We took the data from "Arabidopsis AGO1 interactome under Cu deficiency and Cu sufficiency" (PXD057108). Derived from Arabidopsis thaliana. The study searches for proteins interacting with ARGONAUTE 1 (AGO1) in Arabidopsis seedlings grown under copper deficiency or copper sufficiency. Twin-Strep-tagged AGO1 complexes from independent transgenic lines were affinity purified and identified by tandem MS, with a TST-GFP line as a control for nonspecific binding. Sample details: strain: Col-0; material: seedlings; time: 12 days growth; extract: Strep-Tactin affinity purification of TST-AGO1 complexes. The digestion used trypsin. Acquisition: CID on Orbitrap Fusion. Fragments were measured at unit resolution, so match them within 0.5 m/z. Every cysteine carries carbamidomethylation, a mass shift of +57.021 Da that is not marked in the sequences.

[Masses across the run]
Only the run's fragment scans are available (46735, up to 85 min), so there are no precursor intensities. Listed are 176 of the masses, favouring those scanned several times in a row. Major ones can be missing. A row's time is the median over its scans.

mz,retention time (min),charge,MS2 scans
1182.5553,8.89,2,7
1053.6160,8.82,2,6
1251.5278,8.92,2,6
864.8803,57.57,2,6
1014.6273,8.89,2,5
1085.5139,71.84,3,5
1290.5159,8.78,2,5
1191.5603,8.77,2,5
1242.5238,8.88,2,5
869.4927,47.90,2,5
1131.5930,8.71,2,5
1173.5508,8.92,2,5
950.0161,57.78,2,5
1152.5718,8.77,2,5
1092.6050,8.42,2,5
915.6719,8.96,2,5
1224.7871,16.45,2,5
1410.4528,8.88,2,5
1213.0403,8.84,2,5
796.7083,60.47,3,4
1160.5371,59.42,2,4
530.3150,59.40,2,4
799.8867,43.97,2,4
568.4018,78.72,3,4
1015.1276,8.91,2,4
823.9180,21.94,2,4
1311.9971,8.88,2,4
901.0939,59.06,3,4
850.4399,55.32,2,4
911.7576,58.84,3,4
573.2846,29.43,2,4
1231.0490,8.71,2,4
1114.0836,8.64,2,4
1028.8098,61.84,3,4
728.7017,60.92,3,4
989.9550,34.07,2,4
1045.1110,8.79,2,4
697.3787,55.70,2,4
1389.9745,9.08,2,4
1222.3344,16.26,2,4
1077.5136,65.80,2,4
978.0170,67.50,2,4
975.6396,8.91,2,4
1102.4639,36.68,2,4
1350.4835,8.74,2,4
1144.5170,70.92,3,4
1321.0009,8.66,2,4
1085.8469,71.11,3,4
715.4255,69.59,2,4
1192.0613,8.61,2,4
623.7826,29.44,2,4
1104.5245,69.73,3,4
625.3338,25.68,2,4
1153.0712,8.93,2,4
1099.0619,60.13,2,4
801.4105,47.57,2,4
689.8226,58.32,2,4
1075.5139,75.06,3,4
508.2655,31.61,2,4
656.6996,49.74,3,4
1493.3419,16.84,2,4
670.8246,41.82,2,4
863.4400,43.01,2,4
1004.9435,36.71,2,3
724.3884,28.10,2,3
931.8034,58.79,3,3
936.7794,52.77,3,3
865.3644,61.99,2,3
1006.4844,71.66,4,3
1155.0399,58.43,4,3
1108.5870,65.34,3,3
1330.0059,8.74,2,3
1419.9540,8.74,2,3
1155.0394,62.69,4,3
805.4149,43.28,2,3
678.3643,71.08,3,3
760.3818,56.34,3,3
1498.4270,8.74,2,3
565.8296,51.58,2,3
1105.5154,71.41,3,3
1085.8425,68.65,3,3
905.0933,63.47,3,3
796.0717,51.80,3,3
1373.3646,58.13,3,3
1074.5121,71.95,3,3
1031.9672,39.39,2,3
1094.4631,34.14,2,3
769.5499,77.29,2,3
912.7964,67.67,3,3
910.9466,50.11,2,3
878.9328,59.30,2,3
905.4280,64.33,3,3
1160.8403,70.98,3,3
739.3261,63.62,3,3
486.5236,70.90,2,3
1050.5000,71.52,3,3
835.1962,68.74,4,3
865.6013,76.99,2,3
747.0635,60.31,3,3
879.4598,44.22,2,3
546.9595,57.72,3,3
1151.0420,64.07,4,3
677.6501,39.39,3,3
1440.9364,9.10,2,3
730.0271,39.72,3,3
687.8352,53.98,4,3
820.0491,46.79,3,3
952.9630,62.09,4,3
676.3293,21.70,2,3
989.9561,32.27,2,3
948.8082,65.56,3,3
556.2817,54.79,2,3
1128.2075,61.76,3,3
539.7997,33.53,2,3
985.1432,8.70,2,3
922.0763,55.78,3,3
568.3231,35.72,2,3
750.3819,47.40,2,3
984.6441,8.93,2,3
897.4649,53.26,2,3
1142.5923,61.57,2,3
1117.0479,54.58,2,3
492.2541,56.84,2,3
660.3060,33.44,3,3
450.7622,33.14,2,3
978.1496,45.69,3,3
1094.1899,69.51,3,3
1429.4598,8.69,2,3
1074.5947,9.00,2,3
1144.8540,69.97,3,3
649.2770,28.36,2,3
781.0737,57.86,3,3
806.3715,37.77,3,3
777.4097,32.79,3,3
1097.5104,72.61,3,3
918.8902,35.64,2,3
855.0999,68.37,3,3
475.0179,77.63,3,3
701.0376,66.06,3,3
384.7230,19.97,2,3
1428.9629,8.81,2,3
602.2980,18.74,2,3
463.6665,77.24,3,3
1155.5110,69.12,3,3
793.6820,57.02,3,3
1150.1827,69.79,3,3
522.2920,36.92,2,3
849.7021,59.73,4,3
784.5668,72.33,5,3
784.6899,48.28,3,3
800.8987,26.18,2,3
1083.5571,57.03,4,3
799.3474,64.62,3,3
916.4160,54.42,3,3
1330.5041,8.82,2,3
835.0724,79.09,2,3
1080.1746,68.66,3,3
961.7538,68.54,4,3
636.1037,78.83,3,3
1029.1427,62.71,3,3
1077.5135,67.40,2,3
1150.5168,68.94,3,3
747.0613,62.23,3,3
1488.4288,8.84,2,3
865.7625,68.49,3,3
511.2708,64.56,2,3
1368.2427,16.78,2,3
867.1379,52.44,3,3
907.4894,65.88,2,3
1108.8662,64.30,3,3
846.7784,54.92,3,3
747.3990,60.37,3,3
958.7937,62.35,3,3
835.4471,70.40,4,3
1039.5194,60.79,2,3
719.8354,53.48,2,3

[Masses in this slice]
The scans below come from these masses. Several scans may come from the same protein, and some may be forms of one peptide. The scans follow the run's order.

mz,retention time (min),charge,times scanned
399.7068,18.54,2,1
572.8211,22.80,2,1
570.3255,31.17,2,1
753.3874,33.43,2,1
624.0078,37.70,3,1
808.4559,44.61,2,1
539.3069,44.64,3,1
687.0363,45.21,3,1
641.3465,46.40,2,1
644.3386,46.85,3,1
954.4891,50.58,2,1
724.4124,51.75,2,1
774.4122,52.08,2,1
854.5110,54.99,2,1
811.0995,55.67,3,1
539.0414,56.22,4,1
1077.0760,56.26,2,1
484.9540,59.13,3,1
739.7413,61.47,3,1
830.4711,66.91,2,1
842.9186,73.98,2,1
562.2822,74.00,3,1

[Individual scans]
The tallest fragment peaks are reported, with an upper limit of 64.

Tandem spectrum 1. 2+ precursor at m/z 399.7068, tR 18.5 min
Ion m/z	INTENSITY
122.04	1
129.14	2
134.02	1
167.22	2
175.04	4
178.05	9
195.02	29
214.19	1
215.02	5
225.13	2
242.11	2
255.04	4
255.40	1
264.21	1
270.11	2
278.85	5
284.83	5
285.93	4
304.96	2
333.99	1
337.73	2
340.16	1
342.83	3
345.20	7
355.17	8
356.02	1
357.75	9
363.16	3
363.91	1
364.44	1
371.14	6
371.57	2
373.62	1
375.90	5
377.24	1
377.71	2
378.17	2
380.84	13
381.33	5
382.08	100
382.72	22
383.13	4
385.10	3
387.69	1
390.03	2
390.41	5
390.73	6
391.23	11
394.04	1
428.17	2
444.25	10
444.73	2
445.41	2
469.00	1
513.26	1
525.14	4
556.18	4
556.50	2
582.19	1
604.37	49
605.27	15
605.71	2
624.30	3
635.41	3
What each peak is:
175.04,y1 +R
345.20,y3 +AV
444.25,y4 +V
604.37,y5 +C
371.14,y6²⁺ +H
195.02,b2 +GH
355.17,b3 +C
525.14,b5 +VA
624.30,b6 +V
178.05,b2-NH3
356.02,b3 iso1
605.27,y5 iso1
Interpretation: GHCVAVR
Estimated confidence: firm
Runners-up: none found

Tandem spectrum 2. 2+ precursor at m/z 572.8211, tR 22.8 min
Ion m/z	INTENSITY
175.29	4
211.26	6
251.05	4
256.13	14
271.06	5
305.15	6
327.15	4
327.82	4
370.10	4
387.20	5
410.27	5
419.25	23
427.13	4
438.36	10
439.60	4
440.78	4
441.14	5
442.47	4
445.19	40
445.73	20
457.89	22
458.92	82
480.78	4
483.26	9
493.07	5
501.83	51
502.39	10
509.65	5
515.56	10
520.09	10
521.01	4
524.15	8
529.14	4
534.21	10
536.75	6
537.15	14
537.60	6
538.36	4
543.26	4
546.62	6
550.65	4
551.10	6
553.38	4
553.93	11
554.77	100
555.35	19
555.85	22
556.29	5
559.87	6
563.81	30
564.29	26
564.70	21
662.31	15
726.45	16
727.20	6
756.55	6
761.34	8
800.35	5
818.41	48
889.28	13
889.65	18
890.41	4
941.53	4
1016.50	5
What each peak is:
305.15,y3 +TGK
419.25,y4 +N
534.21,y5 +D
662.31,y6 +K
761.34,y7 +V
818.41,y8 +G
889.65,y9 +A
445.19,y9²⁺
501.83,y10²⁺ +I
256.13,b3 +AAI
327.15,b4 +A
483.26,b6 +GV
726.45,b8 +KD
941.53,b10 +NT
800.35,y8-H2O
563.81,precursor-H2O²⁺
Interpretation: AAIAGVKDNTGK
Estimated confidence: firm
Runners-up: none found

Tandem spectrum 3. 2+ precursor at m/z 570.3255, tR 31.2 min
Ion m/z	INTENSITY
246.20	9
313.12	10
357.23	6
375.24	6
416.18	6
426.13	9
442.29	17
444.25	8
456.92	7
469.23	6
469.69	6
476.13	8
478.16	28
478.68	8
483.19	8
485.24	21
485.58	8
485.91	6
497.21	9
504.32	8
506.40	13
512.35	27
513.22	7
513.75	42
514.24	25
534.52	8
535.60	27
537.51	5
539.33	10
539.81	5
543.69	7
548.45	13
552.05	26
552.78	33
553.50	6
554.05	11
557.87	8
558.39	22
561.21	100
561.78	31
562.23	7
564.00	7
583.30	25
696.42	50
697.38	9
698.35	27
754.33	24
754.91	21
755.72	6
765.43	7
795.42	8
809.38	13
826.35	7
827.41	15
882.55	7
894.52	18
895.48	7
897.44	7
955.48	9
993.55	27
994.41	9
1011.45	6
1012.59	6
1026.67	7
What each peak is:
246.20,y2 +VK
375.24,y3 +E
512.35,y4 +H
583.30,y5 +A
696.42,y6 +I
795.42,y7 +V
882.55,y8 +S
485.24,y9²⁺ +S
1026.67,y10 +G
513.75,y10²⁺
444.25,b5
765.43,b8 +IAH
894.52,b9 +E
993.55,b10 +V
357.23,y3-H2O
539.33,b6-H2O
561.21,precursor-H2O²⁺
513.22,y4 iso1
697.38,y6 iso1
895.48,b9 iso1
994.41,b10 iso1
Interpretation: IGSSVIAHEVK
Estimated confidence: firm
Runners-up: none found

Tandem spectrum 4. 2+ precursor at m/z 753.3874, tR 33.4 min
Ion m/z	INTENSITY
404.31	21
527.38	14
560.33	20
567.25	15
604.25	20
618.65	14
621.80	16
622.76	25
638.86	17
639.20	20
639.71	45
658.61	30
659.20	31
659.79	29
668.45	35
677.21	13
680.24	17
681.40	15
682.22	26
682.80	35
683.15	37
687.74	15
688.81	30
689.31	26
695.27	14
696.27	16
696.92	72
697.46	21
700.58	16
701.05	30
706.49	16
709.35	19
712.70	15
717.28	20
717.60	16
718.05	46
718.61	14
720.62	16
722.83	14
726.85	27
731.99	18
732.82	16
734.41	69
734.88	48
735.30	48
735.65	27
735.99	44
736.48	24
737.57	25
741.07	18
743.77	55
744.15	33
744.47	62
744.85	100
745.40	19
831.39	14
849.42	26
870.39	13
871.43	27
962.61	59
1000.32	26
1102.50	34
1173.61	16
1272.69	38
What each peak is:
404.31,y4
734.41,y7 +KSD
849.42,y8 +D
962.61,y9 +L
668.45,y12²⁺ +QNM
696.92,y13²⁺ +G
1102.50,b10
1173.61,b11 +A
1272.69,b12 +V
527.38,b5-NH3
744.47,precursor-H2O²⁺
Interpretation: IGQNMLDKSDAVSK
Estimated confidence: firm
Runners-up: none found

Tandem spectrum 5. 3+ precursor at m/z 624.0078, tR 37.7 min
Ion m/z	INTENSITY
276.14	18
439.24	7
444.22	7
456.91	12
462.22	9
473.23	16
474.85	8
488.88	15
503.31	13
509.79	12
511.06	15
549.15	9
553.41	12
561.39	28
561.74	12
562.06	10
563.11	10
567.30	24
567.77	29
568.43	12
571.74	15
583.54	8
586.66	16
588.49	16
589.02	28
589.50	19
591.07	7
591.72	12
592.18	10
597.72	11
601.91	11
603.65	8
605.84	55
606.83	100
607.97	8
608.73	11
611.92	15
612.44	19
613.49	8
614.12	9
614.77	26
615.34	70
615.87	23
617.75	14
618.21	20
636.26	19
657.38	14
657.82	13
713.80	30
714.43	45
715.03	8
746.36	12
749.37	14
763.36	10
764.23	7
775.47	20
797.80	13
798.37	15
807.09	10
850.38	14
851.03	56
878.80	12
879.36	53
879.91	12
What each peak is:
276.14,y2 +TR
462.22,y4 +GE
549.15,y5 +S
636.26,y6 +S
749.37,y7 +L
553.41,y10²⁺ +EVK
657.38,y12²⁺ +AH
713.80,y13²⁺ +I
763.36,y14²⁺ +V
807.09,y15²⁺ +S
850.38,y16²⁺ +S
879.36,y17²⁺ +G
561.39,b11²⁺
Interpretation: IGSSVIAHEVKLSSGETR
Estimated confidence: firm
Runners-up: none found

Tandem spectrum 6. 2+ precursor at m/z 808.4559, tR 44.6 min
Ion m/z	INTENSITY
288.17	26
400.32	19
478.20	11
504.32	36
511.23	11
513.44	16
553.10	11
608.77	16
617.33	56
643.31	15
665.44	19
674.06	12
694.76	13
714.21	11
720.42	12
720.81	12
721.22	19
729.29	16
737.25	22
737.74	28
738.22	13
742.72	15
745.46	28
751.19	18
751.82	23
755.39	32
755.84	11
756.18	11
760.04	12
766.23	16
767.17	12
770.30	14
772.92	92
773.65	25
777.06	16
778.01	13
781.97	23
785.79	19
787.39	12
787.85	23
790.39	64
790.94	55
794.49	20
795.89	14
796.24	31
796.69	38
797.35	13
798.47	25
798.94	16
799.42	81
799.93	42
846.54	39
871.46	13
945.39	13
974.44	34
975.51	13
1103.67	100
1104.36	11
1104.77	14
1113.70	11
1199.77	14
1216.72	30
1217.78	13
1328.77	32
What each peak is:
288.17,y2 +LR
504.32,y4 +SE
617.33,y5 +L
745.46,y6 +K
846.54,y7 +T
974.44,y8 +Q
1103.67,y9 +E
1216.72,y10 +L
665.44,y11²⁺ +L
772.92,y13²⁺ +SQ
400.32,b4
513.44,b5 +L
770.30,b7 +EQ
871.46,b8 +T
1199.77,b11 +KLS
1328.77,b12 +E
799.42,precursor-H2O²⁺
975.51,y8 iso1
1217.78,y10 iso1
Interpretation: ASQLLEQTKLSELR
Estimated confidence: firm
Runners-up: none found

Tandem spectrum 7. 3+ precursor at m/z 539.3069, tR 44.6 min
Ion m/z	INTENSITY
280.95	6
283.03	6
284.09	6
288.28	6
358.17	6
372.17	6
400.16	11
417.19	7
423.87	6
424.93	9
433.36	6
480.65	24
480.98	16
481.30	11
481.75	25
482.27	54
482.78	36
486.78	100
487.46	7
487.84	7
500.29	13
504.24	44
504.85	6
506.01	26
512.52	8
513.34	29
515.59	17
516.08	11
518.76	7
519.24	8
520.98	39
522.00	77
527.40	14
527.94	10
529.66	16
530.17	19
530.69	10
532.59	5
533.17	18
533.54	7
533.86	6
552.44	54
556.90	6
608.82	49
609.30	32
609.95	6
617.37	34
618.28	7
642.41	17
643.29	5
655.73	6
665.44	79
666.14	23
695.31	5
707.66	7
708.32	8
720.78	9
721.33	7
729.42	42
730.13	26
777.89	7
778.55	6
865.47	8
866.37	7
Same neutral mass as scan 6, at another charge and at about the same time. The peaks in common include scan 6's b4, b5, y2, y4 and y5.
What each peak is:
288.28,y2 +LR
417.19,y3 +E
504.24,y4 +S
617.37,y5 +L
423.87,y7²⁺ +TK
552.44,y9²⁺ +EQ
608.82,y10²⁺ +L
729.42,y12²⁺ +QL
486.78,y12³⁺
400.16,b4
513.34,b5 +L
642.41,b6 +E
500.29,b9²⁺ +QTK
556.90,b10²⁺ +L
618.28,y5 iso1
643.29,b6 iso1
Interpretation: ASQLLEQTKLSELR
Estimated confidence: firm
Runners-up: none found

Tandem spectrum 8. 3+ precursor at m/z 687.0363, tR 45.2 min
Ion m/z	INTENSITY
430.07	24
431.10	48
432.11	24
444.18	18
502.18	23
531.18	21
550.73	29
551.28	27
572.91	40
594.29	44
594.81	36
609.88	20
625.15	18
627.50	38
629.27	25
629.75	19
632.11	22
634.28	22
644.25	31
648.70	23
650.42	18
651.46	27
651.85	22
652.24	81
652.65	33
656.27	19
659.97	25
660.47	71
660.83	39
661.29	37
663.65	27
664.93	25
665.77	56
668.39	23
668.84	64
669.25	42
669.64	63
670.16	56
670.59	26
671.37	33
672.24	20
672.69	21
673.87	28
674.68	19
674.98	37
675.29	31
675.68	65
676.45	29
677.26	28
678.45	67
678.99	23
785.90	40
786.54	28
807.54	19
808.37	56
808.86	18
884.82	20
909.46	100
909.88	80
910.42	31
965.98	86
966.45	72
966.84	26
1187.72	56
What each peak is:
644.25,y5
808.37,y14²⁺
909.46,y16²⁺ +SD
965.98,y17²⁺ +L
444.18,b4
629.27,b17³⁺
531.18,b5 or y4
Interpretation: KLSDSAYEIALSHIKNNR
Estimated confidence: good
Runners-up: none found

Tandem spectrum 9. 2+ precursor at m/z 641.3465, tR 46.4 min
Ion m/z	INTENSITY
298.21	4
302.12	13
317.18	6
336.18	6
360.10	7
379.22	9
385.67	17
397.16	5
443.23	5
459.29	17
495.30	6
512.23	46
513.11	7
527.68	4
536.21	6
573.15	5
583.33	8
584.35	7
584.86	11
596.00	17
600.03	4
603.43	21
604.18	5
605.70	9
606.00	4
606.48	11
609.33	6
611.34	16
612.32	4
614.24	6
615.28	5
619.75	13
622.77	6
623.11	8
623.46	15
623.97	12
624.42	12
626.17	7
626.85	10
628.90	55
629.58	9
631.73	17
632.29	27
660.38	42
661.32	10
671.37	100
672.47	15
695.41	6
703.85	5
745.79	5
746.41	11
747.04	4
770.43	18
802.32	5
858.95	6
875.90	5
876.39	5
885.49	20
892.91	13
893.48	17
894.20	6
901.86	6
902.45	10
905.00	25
What each peak is:
360.10,y3 +KGR
459.29,y4 +V
671.37,y6 +PD
336.18,y6²⁺
770.43,y7 +V
385.67,y7²⁺
885.49,y8 +D
443.23,y8²⁺
298.21,b3 +(pyro)-QVS
397.16,b4 +V
512.23,b5 +D
611.34,b6 +V
379.22,b4-H2O
495.30,b5-NH3
583.33,a6
632.29,precursor-H2O²⁺
513.11,b5 iso1
612.32,b6 iso1
672.47,y6 iso1
Interpretation: (pyro)-QVSVDVPDVKGR
Estimated confidence: firm
Runners-up: none found

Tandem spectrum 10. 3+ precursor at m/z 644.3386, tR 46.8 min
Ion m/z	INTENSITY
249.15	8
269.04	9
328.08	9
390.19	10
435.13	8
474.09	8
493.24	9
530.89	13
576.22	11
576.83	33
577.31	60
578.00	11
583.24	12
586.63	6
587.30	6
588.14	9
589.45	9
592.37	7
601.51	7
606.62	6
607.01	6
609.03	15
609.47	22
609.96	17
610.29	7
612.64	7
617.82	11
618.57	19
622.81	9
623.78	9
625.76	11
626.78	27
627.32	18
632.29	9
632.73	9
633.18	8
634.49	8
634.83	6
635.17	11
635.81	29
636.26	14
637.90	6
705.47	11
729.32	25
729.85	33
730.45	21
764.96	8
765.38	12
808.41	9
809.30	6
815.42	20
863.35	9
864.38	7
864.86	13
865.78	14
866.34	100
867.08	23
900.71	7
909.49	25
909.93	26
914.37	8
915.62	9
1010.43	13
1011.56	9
What each peak is:
328.08,y8³⁺
583.24,y10²⁺ +IA
729.85,y12²⁺ +YE
808.41,y14²⁺ +SA
866.34,y15²⁺ +D
909.93,y16²⁺ +S
474.09,b5
627.32,y5-NH3
765.38,y13²⁺ or b14²⁺
Interpretation: LSDSAYEIALSHIKNNR
Estimated confidence: good
Runners-up: none found

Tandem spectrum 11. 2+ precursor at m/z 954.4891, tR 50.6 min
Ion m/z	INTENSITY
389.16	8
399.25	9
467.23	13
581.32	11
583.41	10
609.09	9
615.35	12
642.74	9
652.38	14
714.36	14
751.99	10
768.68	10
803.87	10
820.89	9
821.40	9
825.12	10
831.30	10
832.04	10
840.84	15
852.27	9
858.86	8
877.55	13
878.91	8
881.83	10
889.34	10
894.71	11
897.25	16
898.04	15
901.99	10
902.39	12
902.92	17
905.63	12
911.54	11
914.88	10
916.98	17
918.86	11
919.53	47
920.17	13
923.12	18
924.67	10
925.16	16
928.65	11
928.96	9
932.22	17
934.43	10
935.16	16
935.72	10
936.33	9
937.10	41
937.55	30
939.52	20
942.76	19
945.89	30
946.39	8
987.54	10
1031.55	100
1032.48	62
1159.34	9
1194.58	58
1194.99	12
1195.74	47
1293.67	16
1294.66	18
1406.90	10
What each peak is:
581.32,y4
652.38,y5 +A
934.43,y8 +NPA
1031.55,y9 +P
1194.58,y10 +Y
1293.67,y11 +V
1406.90,y12 +L
615.35,b5
714.36,b6 +V
877.55,b7 +Y
1032.48,y9 iso1
Interpretation: LMEQLVYPNPAAYRDK
Estimated confidence: firm
Runners-up: none found

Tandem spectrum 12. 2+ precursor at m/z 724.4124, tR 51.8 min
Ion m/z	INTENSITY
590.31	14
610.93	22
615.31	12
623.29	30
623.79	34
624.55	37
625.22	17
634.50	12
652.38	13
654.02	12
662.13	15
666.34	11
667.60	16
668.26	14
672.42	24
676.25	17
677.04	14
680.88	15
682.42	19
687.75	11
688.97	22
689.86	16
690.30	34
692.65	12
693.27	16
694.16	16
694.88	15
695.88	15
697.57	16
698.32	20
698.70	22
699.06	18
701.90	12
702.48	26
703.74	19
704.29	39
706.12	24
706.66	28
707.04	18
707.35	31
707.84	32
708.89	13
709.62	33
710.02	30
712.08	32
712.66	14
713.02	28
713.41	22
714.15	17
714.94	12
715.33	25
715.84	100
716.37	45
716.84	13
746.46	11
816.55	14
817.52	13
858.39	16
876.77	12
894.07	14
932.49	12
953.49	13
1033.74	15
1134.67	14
What each peak is:
816.55,y7
623.79,y11²⁺
858.39,b8-H2O
715.84,precursor-H2O²⁺
716.37,precursor-NH3²⁺
Interpretation: NSLTTDFPAKLLK
Estimated confidence: good
Runners-up: none found

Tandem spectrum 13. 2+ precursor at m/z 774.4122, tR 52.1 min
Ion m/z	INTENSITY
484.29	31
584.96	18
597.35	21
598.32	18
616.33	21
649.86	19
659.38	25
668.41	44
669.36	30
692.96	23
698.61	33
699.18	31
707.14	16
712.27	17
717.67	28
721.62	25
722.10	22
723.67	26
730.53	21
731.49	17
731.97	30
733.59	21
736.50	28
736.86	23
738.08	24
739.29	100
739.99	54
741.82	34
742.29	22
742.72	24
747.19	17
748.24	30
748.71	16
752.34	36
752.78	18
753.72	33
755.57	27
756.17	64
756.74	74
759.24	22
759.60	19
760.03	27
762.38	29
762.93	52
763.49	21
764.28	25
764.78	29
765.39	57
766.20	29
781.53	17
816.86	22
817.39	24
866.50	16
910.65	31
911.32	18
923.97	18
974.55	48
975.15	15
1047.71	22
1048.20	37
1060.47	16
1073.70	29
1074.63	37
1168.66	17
What each peak is:
484.29,y4
597.35,y5 +L
668.41,y6 +A
781.53,y7 +I
910.65,y8 +E
1073.70,y9 +Y
748.24,b7-H2O
764.78,precursor-H2O²⁺
Interpretation: LSDSAYEIALSHIK isolated at M+1
Estimated confidence: good
Runners-up: none found

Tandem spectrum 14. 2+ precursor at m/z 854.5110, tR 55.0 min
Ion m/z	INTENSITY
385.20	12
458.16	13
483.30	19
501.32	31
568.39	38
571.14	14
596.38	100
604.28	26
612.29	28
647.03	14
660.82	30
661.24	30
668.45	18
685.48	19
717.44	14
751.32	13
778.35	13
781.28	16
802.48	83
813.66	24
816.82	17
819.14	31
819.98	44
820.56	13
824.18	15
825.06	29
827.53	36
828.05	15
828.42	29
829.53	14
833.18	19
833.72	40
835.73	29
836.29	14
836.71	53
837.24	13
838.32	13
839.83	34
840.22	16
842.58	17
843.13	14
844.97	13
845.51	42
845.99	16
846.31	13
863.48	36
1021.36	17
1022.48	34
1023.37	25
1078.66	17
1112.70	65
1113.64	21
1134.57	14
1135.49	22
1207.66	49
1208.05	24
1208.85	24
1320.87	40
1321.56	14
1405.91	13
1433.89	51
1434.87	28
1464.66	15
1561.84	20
What each peak is:
501.32,y4
1112.70,y10
483.30,b4
596.38,b5 +L
863.48,b8 +PGL
1078.66,b10 +SQ
1207.66,b11 +E
1320.87,b12 +L
1433.89,b13 +L
717.44,b13²⁺
1561.84,b14 +Q
568.39,a5
1405.91,a13
1113.64,y10 iso1
Interpretation: VRVQLPGLSQELLQK
Estimated confidence: firm
Runners-up: none found

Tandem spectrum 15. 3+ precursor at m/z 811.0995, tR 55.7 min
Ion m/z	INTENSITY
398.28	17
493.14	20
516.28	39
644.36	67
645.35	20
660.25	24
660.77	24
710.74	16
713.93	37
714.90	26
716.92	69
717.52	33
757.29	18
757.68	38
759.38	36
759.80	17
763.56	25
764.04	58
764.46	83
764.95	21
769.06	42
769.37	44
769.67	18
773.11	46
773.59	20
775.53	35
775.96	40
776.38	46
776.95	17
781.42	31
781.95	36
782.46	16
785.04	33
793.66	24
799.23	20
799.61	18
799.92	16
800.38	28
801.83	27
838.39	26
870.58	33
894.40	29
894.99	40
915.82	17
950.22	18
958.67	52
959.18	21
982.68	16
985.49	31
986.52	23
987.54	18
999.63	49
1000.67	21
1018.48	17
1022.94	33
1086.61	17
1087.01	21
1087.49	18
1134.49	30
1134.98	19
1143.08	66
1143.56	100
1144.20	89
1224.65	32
What each peak is:
516.28,y4
644.36,y5 +Q
870.58,y7 +LL
999.63,y8 +E
1134.49,b10
660.25,b12²⁺ +AN
716.92,b13²⁺ +I
781.42,b14²⁺ +E
894.40,b16²⁺ +LL
958.67,b17²⁺ +Q
1022.94,b18²⁺ +Q
1143.56,b20²⁺ +QI
757.68,y6 or y13-H2O²⁺
1086.61,b19²⁺ or y19-H2O²⁺
645.35,y5 iso1
1000.67,y8 iso1
Interpretation: LQDAKQSEAYANIELLQQQIK
Estimated confidence: firm
Runners-up: none found

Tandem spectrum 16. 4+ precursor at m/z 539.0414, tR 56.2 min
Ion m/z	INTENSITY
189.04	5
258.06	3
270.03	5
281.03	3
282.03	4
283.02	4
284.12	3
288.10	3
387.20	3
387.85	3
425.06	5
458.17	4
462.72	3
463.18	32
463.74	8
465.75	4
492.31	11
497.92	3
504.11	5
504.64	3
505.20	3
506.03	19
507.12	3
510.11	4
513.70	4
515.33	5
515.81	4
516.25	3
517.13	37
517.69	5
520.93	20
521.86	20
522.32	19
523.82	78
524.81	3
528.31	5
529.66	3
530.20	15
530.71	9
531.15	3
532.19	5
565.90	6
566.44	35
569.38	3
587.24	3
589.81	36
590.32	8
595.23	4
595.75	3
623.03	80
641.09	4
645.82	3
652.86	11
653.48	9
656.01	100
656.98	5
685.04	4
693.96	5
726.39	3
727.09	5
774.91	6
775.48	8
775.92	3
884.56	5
What each peak is:
521.86,y9²⁺
652.86,y11²⁺ +DF
726.39,y12²⁺ +F
774.91,y13²⁺ +P
517.13,y13³⁺
566.44,y14³⁺ +F
589.81,y15³⁺ +A
623.03,y16³⁺ +V
656.01,y17³⁺ +V
189.04,b2 +TS
288.10,b3 +V
387.20,b4 +V
458.17,b5 +A
Interpretation: TSVVAFPFDFDKAQSIRPK
Estimated confidence: firm
Runners-up: none found

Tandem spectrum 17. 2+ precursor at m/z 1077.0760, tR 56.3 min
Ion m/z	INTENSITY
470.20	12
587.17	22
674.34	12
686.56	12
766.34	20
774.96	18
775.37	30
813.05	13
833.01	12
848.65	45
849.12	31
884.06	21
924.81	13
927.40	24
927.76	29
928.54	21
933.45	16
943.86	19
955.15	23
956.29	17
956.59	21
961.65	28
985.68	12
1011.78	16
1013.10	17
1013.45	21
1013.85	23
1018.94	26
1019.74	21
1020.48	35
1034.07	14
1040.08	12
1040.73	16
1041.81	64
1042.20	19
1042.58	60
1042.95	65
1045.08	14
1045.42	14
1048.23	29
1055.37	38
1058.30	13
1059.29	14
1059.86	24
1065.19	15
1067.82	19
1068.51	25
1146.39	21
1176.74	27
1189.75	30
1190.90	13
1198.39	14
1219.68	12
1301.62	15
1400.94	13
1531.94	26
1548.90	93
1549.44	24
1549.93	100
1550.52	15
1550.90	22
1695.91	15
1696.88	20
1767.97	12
What each peak is:
927.76,y8
1042.95,y9 +D
1189.75,y10 +F
1548.90,y13 +PFD
775.37,y13²⁺
1695.91,y14 +F
848.65,y14²⁺
884.06,y15²⁺ +A
1531.94,y13-NH3
674.34,a7
1190.90,y10 iso1
Interpretation: TSVVAFPFDFDKAQSIRPK
Estimated confidence: firm
Runners-up: none found

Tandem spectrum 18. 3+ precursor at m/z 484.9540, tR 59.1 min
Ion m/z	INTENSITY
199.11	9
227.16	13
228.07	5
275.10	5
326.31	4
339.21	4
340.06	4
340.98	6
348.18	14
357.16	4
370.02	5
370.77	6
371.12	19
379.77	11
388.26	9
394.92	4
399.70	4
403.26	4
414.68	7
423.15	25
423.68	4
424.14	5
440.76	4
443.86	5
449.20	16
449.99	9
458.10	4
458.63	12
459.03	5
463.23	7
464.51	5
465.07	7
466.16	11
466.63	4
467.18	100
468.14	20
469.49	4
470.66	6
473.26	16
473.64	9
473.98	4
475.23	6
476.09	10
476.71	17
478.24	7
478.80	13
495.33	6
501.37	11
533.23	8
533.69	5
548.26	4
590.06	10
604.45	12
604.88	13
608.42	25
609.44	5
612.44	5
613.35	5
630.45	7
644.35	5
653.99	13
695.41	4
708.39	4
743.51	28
Compared with scan 14, this peptide measures about 255.17 Da lighter. Recurring here: that scan's y4. Shifted by that mass, divided by the ion's charge: scan 14's b8 to 608.42 (b6 here), b13²⁺ to 590.06 (b11²⁺ here).
What each peak is:
275.10,y2 +QK
388.26,y3 +L
501.37,y4 +L
630.45,y5 +E
379.77,y6²⁺ +Q
423.15,y7²⁺ +S
495.33,b5
608.42,b6 +L
695.41,b7 +S
348.18,b7²⁺
476.71,b9²⁺ +QE
590.06,b11²⁺ +LL
653.99,b12²⁺ +Q
612.44,y5-H2O
609.44,b6 iso1
Interpretation: VQLPGLSQELLQK
Estimated confidence: firm
Runners-up: none found

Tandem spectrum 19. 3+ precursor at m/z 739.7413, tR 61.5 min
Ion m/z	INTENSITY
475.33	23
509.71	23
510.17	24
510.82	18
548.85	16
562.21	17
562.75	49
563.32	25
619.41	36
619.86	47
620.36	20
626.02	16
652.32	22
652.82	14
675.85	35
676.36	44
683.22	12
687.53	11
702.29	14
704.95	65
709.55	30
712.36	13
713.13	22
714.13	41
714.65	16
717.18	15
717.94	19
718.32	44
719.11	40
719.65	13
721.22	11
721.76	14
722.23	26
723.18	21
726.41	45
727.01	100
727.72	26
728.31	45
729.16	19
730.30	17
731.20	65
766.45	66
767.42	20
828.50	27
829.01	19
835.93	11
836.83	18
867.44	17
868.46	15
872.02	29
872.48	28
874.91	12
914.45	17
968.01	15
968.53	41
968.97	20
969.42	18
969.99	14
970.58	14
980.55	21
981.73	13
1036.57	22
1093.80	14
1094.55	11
What each peak is:
475.33,y4
562.21,y5 +S
709.55,y6 +F
766.45,y7 +G
867.44,y8 +T
980.55,y9 +L
1093.80,y10 +I
652.82,y12²⁺ +PI
914.45,b7
619.41,b10²⁺ +PII
676.36,b11²⁺ +L
726.41,b12²⁺ +T
828.50,b14²⁺ +GF
872.02,b15²⁺ +S
767.42,y7 iso1
981.73,y9 iso1
Interpretation: CIQRLDQPIILTGFSTLNK
Estimated confidence: good
Runners-up: none found

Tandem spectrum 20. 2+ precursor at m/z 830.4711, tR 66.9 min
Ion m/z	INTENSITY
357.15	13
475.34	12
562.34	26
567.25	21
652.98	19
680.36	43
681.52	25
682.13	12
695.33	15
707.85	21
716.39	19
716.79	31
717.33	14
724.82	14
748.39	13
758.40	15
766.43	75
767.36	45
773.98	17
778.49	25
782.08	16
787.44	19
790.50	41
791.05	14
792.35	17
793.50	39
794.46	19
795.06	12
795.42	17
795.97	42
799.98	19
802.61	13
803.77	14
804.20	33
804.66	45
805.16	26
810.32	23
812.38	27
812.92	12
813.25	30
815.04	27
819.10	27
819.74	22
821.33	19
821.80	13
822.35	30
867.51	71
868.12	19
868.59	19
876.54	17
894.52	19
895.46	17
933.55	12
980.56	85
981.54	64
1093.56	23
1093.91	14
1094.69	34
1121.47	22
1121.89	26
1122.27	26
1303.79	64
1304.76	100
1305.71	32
Against scan 19, the neutral mass is about 557.27 Da lighter. Recurring here: scan 19's y4, y5, y7, y8, y9 and y10. Shifted by that mass: that scan's b7 to 357.15 (b3 here).
What each peak is:
475.34,y4
562.34,y5 +S
766.43,y7 +GF
867.51,y8 +T
980.56,y9 +L
1093.56,y10 +I
1303.79,y12 +PI
716.79,y13²⁺ +Q
773.98,y14²⁺ +D
357.15,b3 +LDQ
567.25,b5 +PI
680.36,b6 +I
793.50,b7 +L
894.52,b8 +T
748.39,y7-H2O
876.54,b8-H2O
933.55,b9-H2O
681.52,b6 iso1
767.36,y7 iso1
794.46,b7 iso1
981.54,y9 iso1
Interpretation: LDQPIILTGFSTLNK
Estimated confidence: firm
Runners-up: none found

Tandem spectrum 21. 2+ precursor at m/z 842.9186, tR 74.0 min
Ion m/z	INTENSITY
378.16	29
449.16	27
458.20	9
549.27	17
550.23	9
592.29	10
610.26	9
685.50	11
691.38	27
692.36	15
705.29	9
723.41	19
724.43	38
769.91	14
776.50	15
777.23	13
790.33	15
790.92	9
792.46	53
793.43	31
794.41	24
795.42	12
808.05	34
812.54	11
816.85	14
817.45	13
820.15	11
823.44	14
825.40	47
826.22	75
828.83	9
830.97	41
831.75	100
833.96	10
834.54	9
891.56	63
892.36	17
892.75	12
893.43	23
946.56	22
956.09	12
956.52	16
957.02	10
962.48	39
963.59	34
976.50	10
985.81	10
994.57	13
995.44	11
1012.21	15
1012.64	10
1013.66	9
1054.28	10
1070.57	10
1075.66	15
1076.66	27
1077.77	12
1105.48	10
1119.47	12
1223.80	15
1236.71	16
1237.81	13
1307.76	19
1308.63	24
What each peak is:
378.16,y3 +CAK
449.16,y4 +A
691.38,y6 +EL
792.46,y7 +T
891.56,y8 +V
962.48,y9 +A
1075.66,y10 +L
685.50,y12²⁺ +FF
610.26,b5
723.41,b6 +L
893.43,b8 +AV
994.57,b9 +T
1236.71,b11 +EL
1307.76,b12 +A
592.29,b5-H2O
705.29,b6-H2O
976.50,b9-H2O
1105.48,b10-H2O
833.96,precursor-H2O²⁺
692.36,y6 iso1
793.43,y7 iso1
1237.81,b11 iso1
Interpretation: EDAFFLAVTELACAK
Estimated confidence: firm
Runners-up: none found

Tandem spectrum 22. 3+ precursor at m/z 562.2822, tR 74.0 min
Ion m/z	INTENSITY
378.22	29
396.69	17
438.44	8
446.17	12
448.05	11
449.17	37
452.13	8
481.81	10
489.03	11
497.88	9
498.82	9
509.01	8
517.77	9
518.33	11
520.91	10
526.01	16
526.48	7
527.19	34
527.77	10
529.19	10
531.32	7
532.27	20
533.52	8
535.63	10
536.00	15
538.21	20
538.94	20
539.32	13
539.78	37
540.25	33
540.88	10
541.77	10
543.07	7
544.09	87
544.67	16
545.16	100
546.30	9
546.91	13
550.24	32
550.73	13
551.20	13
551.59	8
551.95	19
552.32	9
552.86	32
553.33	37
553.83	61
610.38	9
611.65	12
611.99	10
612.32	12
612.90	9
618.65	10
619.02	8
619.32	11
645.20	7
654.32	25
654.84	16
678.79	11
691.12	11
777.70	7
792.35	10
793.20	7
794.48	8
Same neutral mass as scan 21, at another charge and at about the same time. Shared peaks include scan 21's y3, y4 and y7.
What each peak is:
378.22,y3 +CAK
449.17,y4 +A
792.35,y7 +TEL
396.69,y7²⁺
481.81,y9²⁺ +AV
611.99,y11²⁺ +FL
794.48,b7
497.88,b9²⁺ +VT
619.02,b11²⁺ +EL
654.32,b12²⁺ +A
553.33,b10-H2O²⁺
Interpretation: EDAFFLAVTELACAK
Estimated confidence: firm
Runners-up: none found

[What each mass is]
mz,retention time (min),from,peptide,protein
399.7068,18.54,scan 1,GHCVAVR,ACC1 (or a close relative)
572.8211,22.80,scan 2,AAIAGVKDNTGK,ACC1
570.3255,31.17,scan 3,IGSSVIAHEVK,ACC1 (or a close relative)
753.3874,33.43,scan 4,IGQNMLDKSDAVSK,TPLATE
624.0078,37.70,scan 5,IGSSVIAHEVKLSSGETR,ACC1
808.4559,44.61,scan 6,ASQLLEQTKLSELR,ACC1
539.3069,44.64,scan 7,ASQLLEQTKLSELR,ACC1
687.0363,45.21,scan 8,KLSDSAYEIALSHIKNNR,FTSH2
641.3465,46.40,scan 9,(pyro)-QVSVDVPDVKGR,FTSH2 (or a close relative)
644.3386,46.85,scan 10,LSDSAYEIALSHIKNNR,FTSH2
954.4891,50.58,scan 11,LMEQLVYPNPAAYRDK,ACC1
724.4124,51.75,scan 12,NSLTTDFPAKLLK,ACC1
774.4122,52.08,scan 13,LSDSAYEIALSHIK isolated at M+1,FTSH2
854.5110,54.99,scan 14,VRVQLPGLSQELLQK,FTSH2 (or a close relative)
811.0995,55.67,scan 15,LQDAKQSEAYANIELLQQQIK,ACC1
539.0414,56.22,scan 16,TSVVAFPFDFDKAQSIRPK,ACC1
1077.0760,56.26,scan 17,TSVVAFPFDFDKAQSIRPK,ACC1
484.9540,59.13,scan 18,VQLPGLSQELLQK,FTSH2 (or a close relative)
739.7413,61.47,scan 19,CIQRLDQPIILTGFSTLNK,ACC1 (or a close relative)
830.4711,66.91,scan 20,LDQPIILTGFSTLNK,ACC1 (or a close relative)
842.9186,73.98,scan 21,EDAFFLAVTELACAK,ACC1
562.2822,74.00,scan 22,EDAFFLAVTELACAK,ACC1

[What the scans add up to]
- Scans 1, 2, 3, 5, 6, 7, 11, 12, 15, 16, 17, 19, 20, 21 and 22: 12 peptides of Acetyl-CoA carboxylase 1 (ACC1, Q38970). These scans cover residues 409-434, 849-861, 962-977, 996-1009, 1613-1627, 1679-1696, 1755-1773, 1852-1863 and 2065-2085 of its 2254 residues. 4 of the peptides could also come from a close relative.
- Scans 8, 9, 10, 13, 14 and 18: 6 peptides of ATP-dependent zinc metalloprotease FTSH 2, chloroplastic (FTSH2, O80860). These scans cover residues 134-148, 391-402 and 624-641 of its 695 residues. 3 of the peptides could also come from a close relative.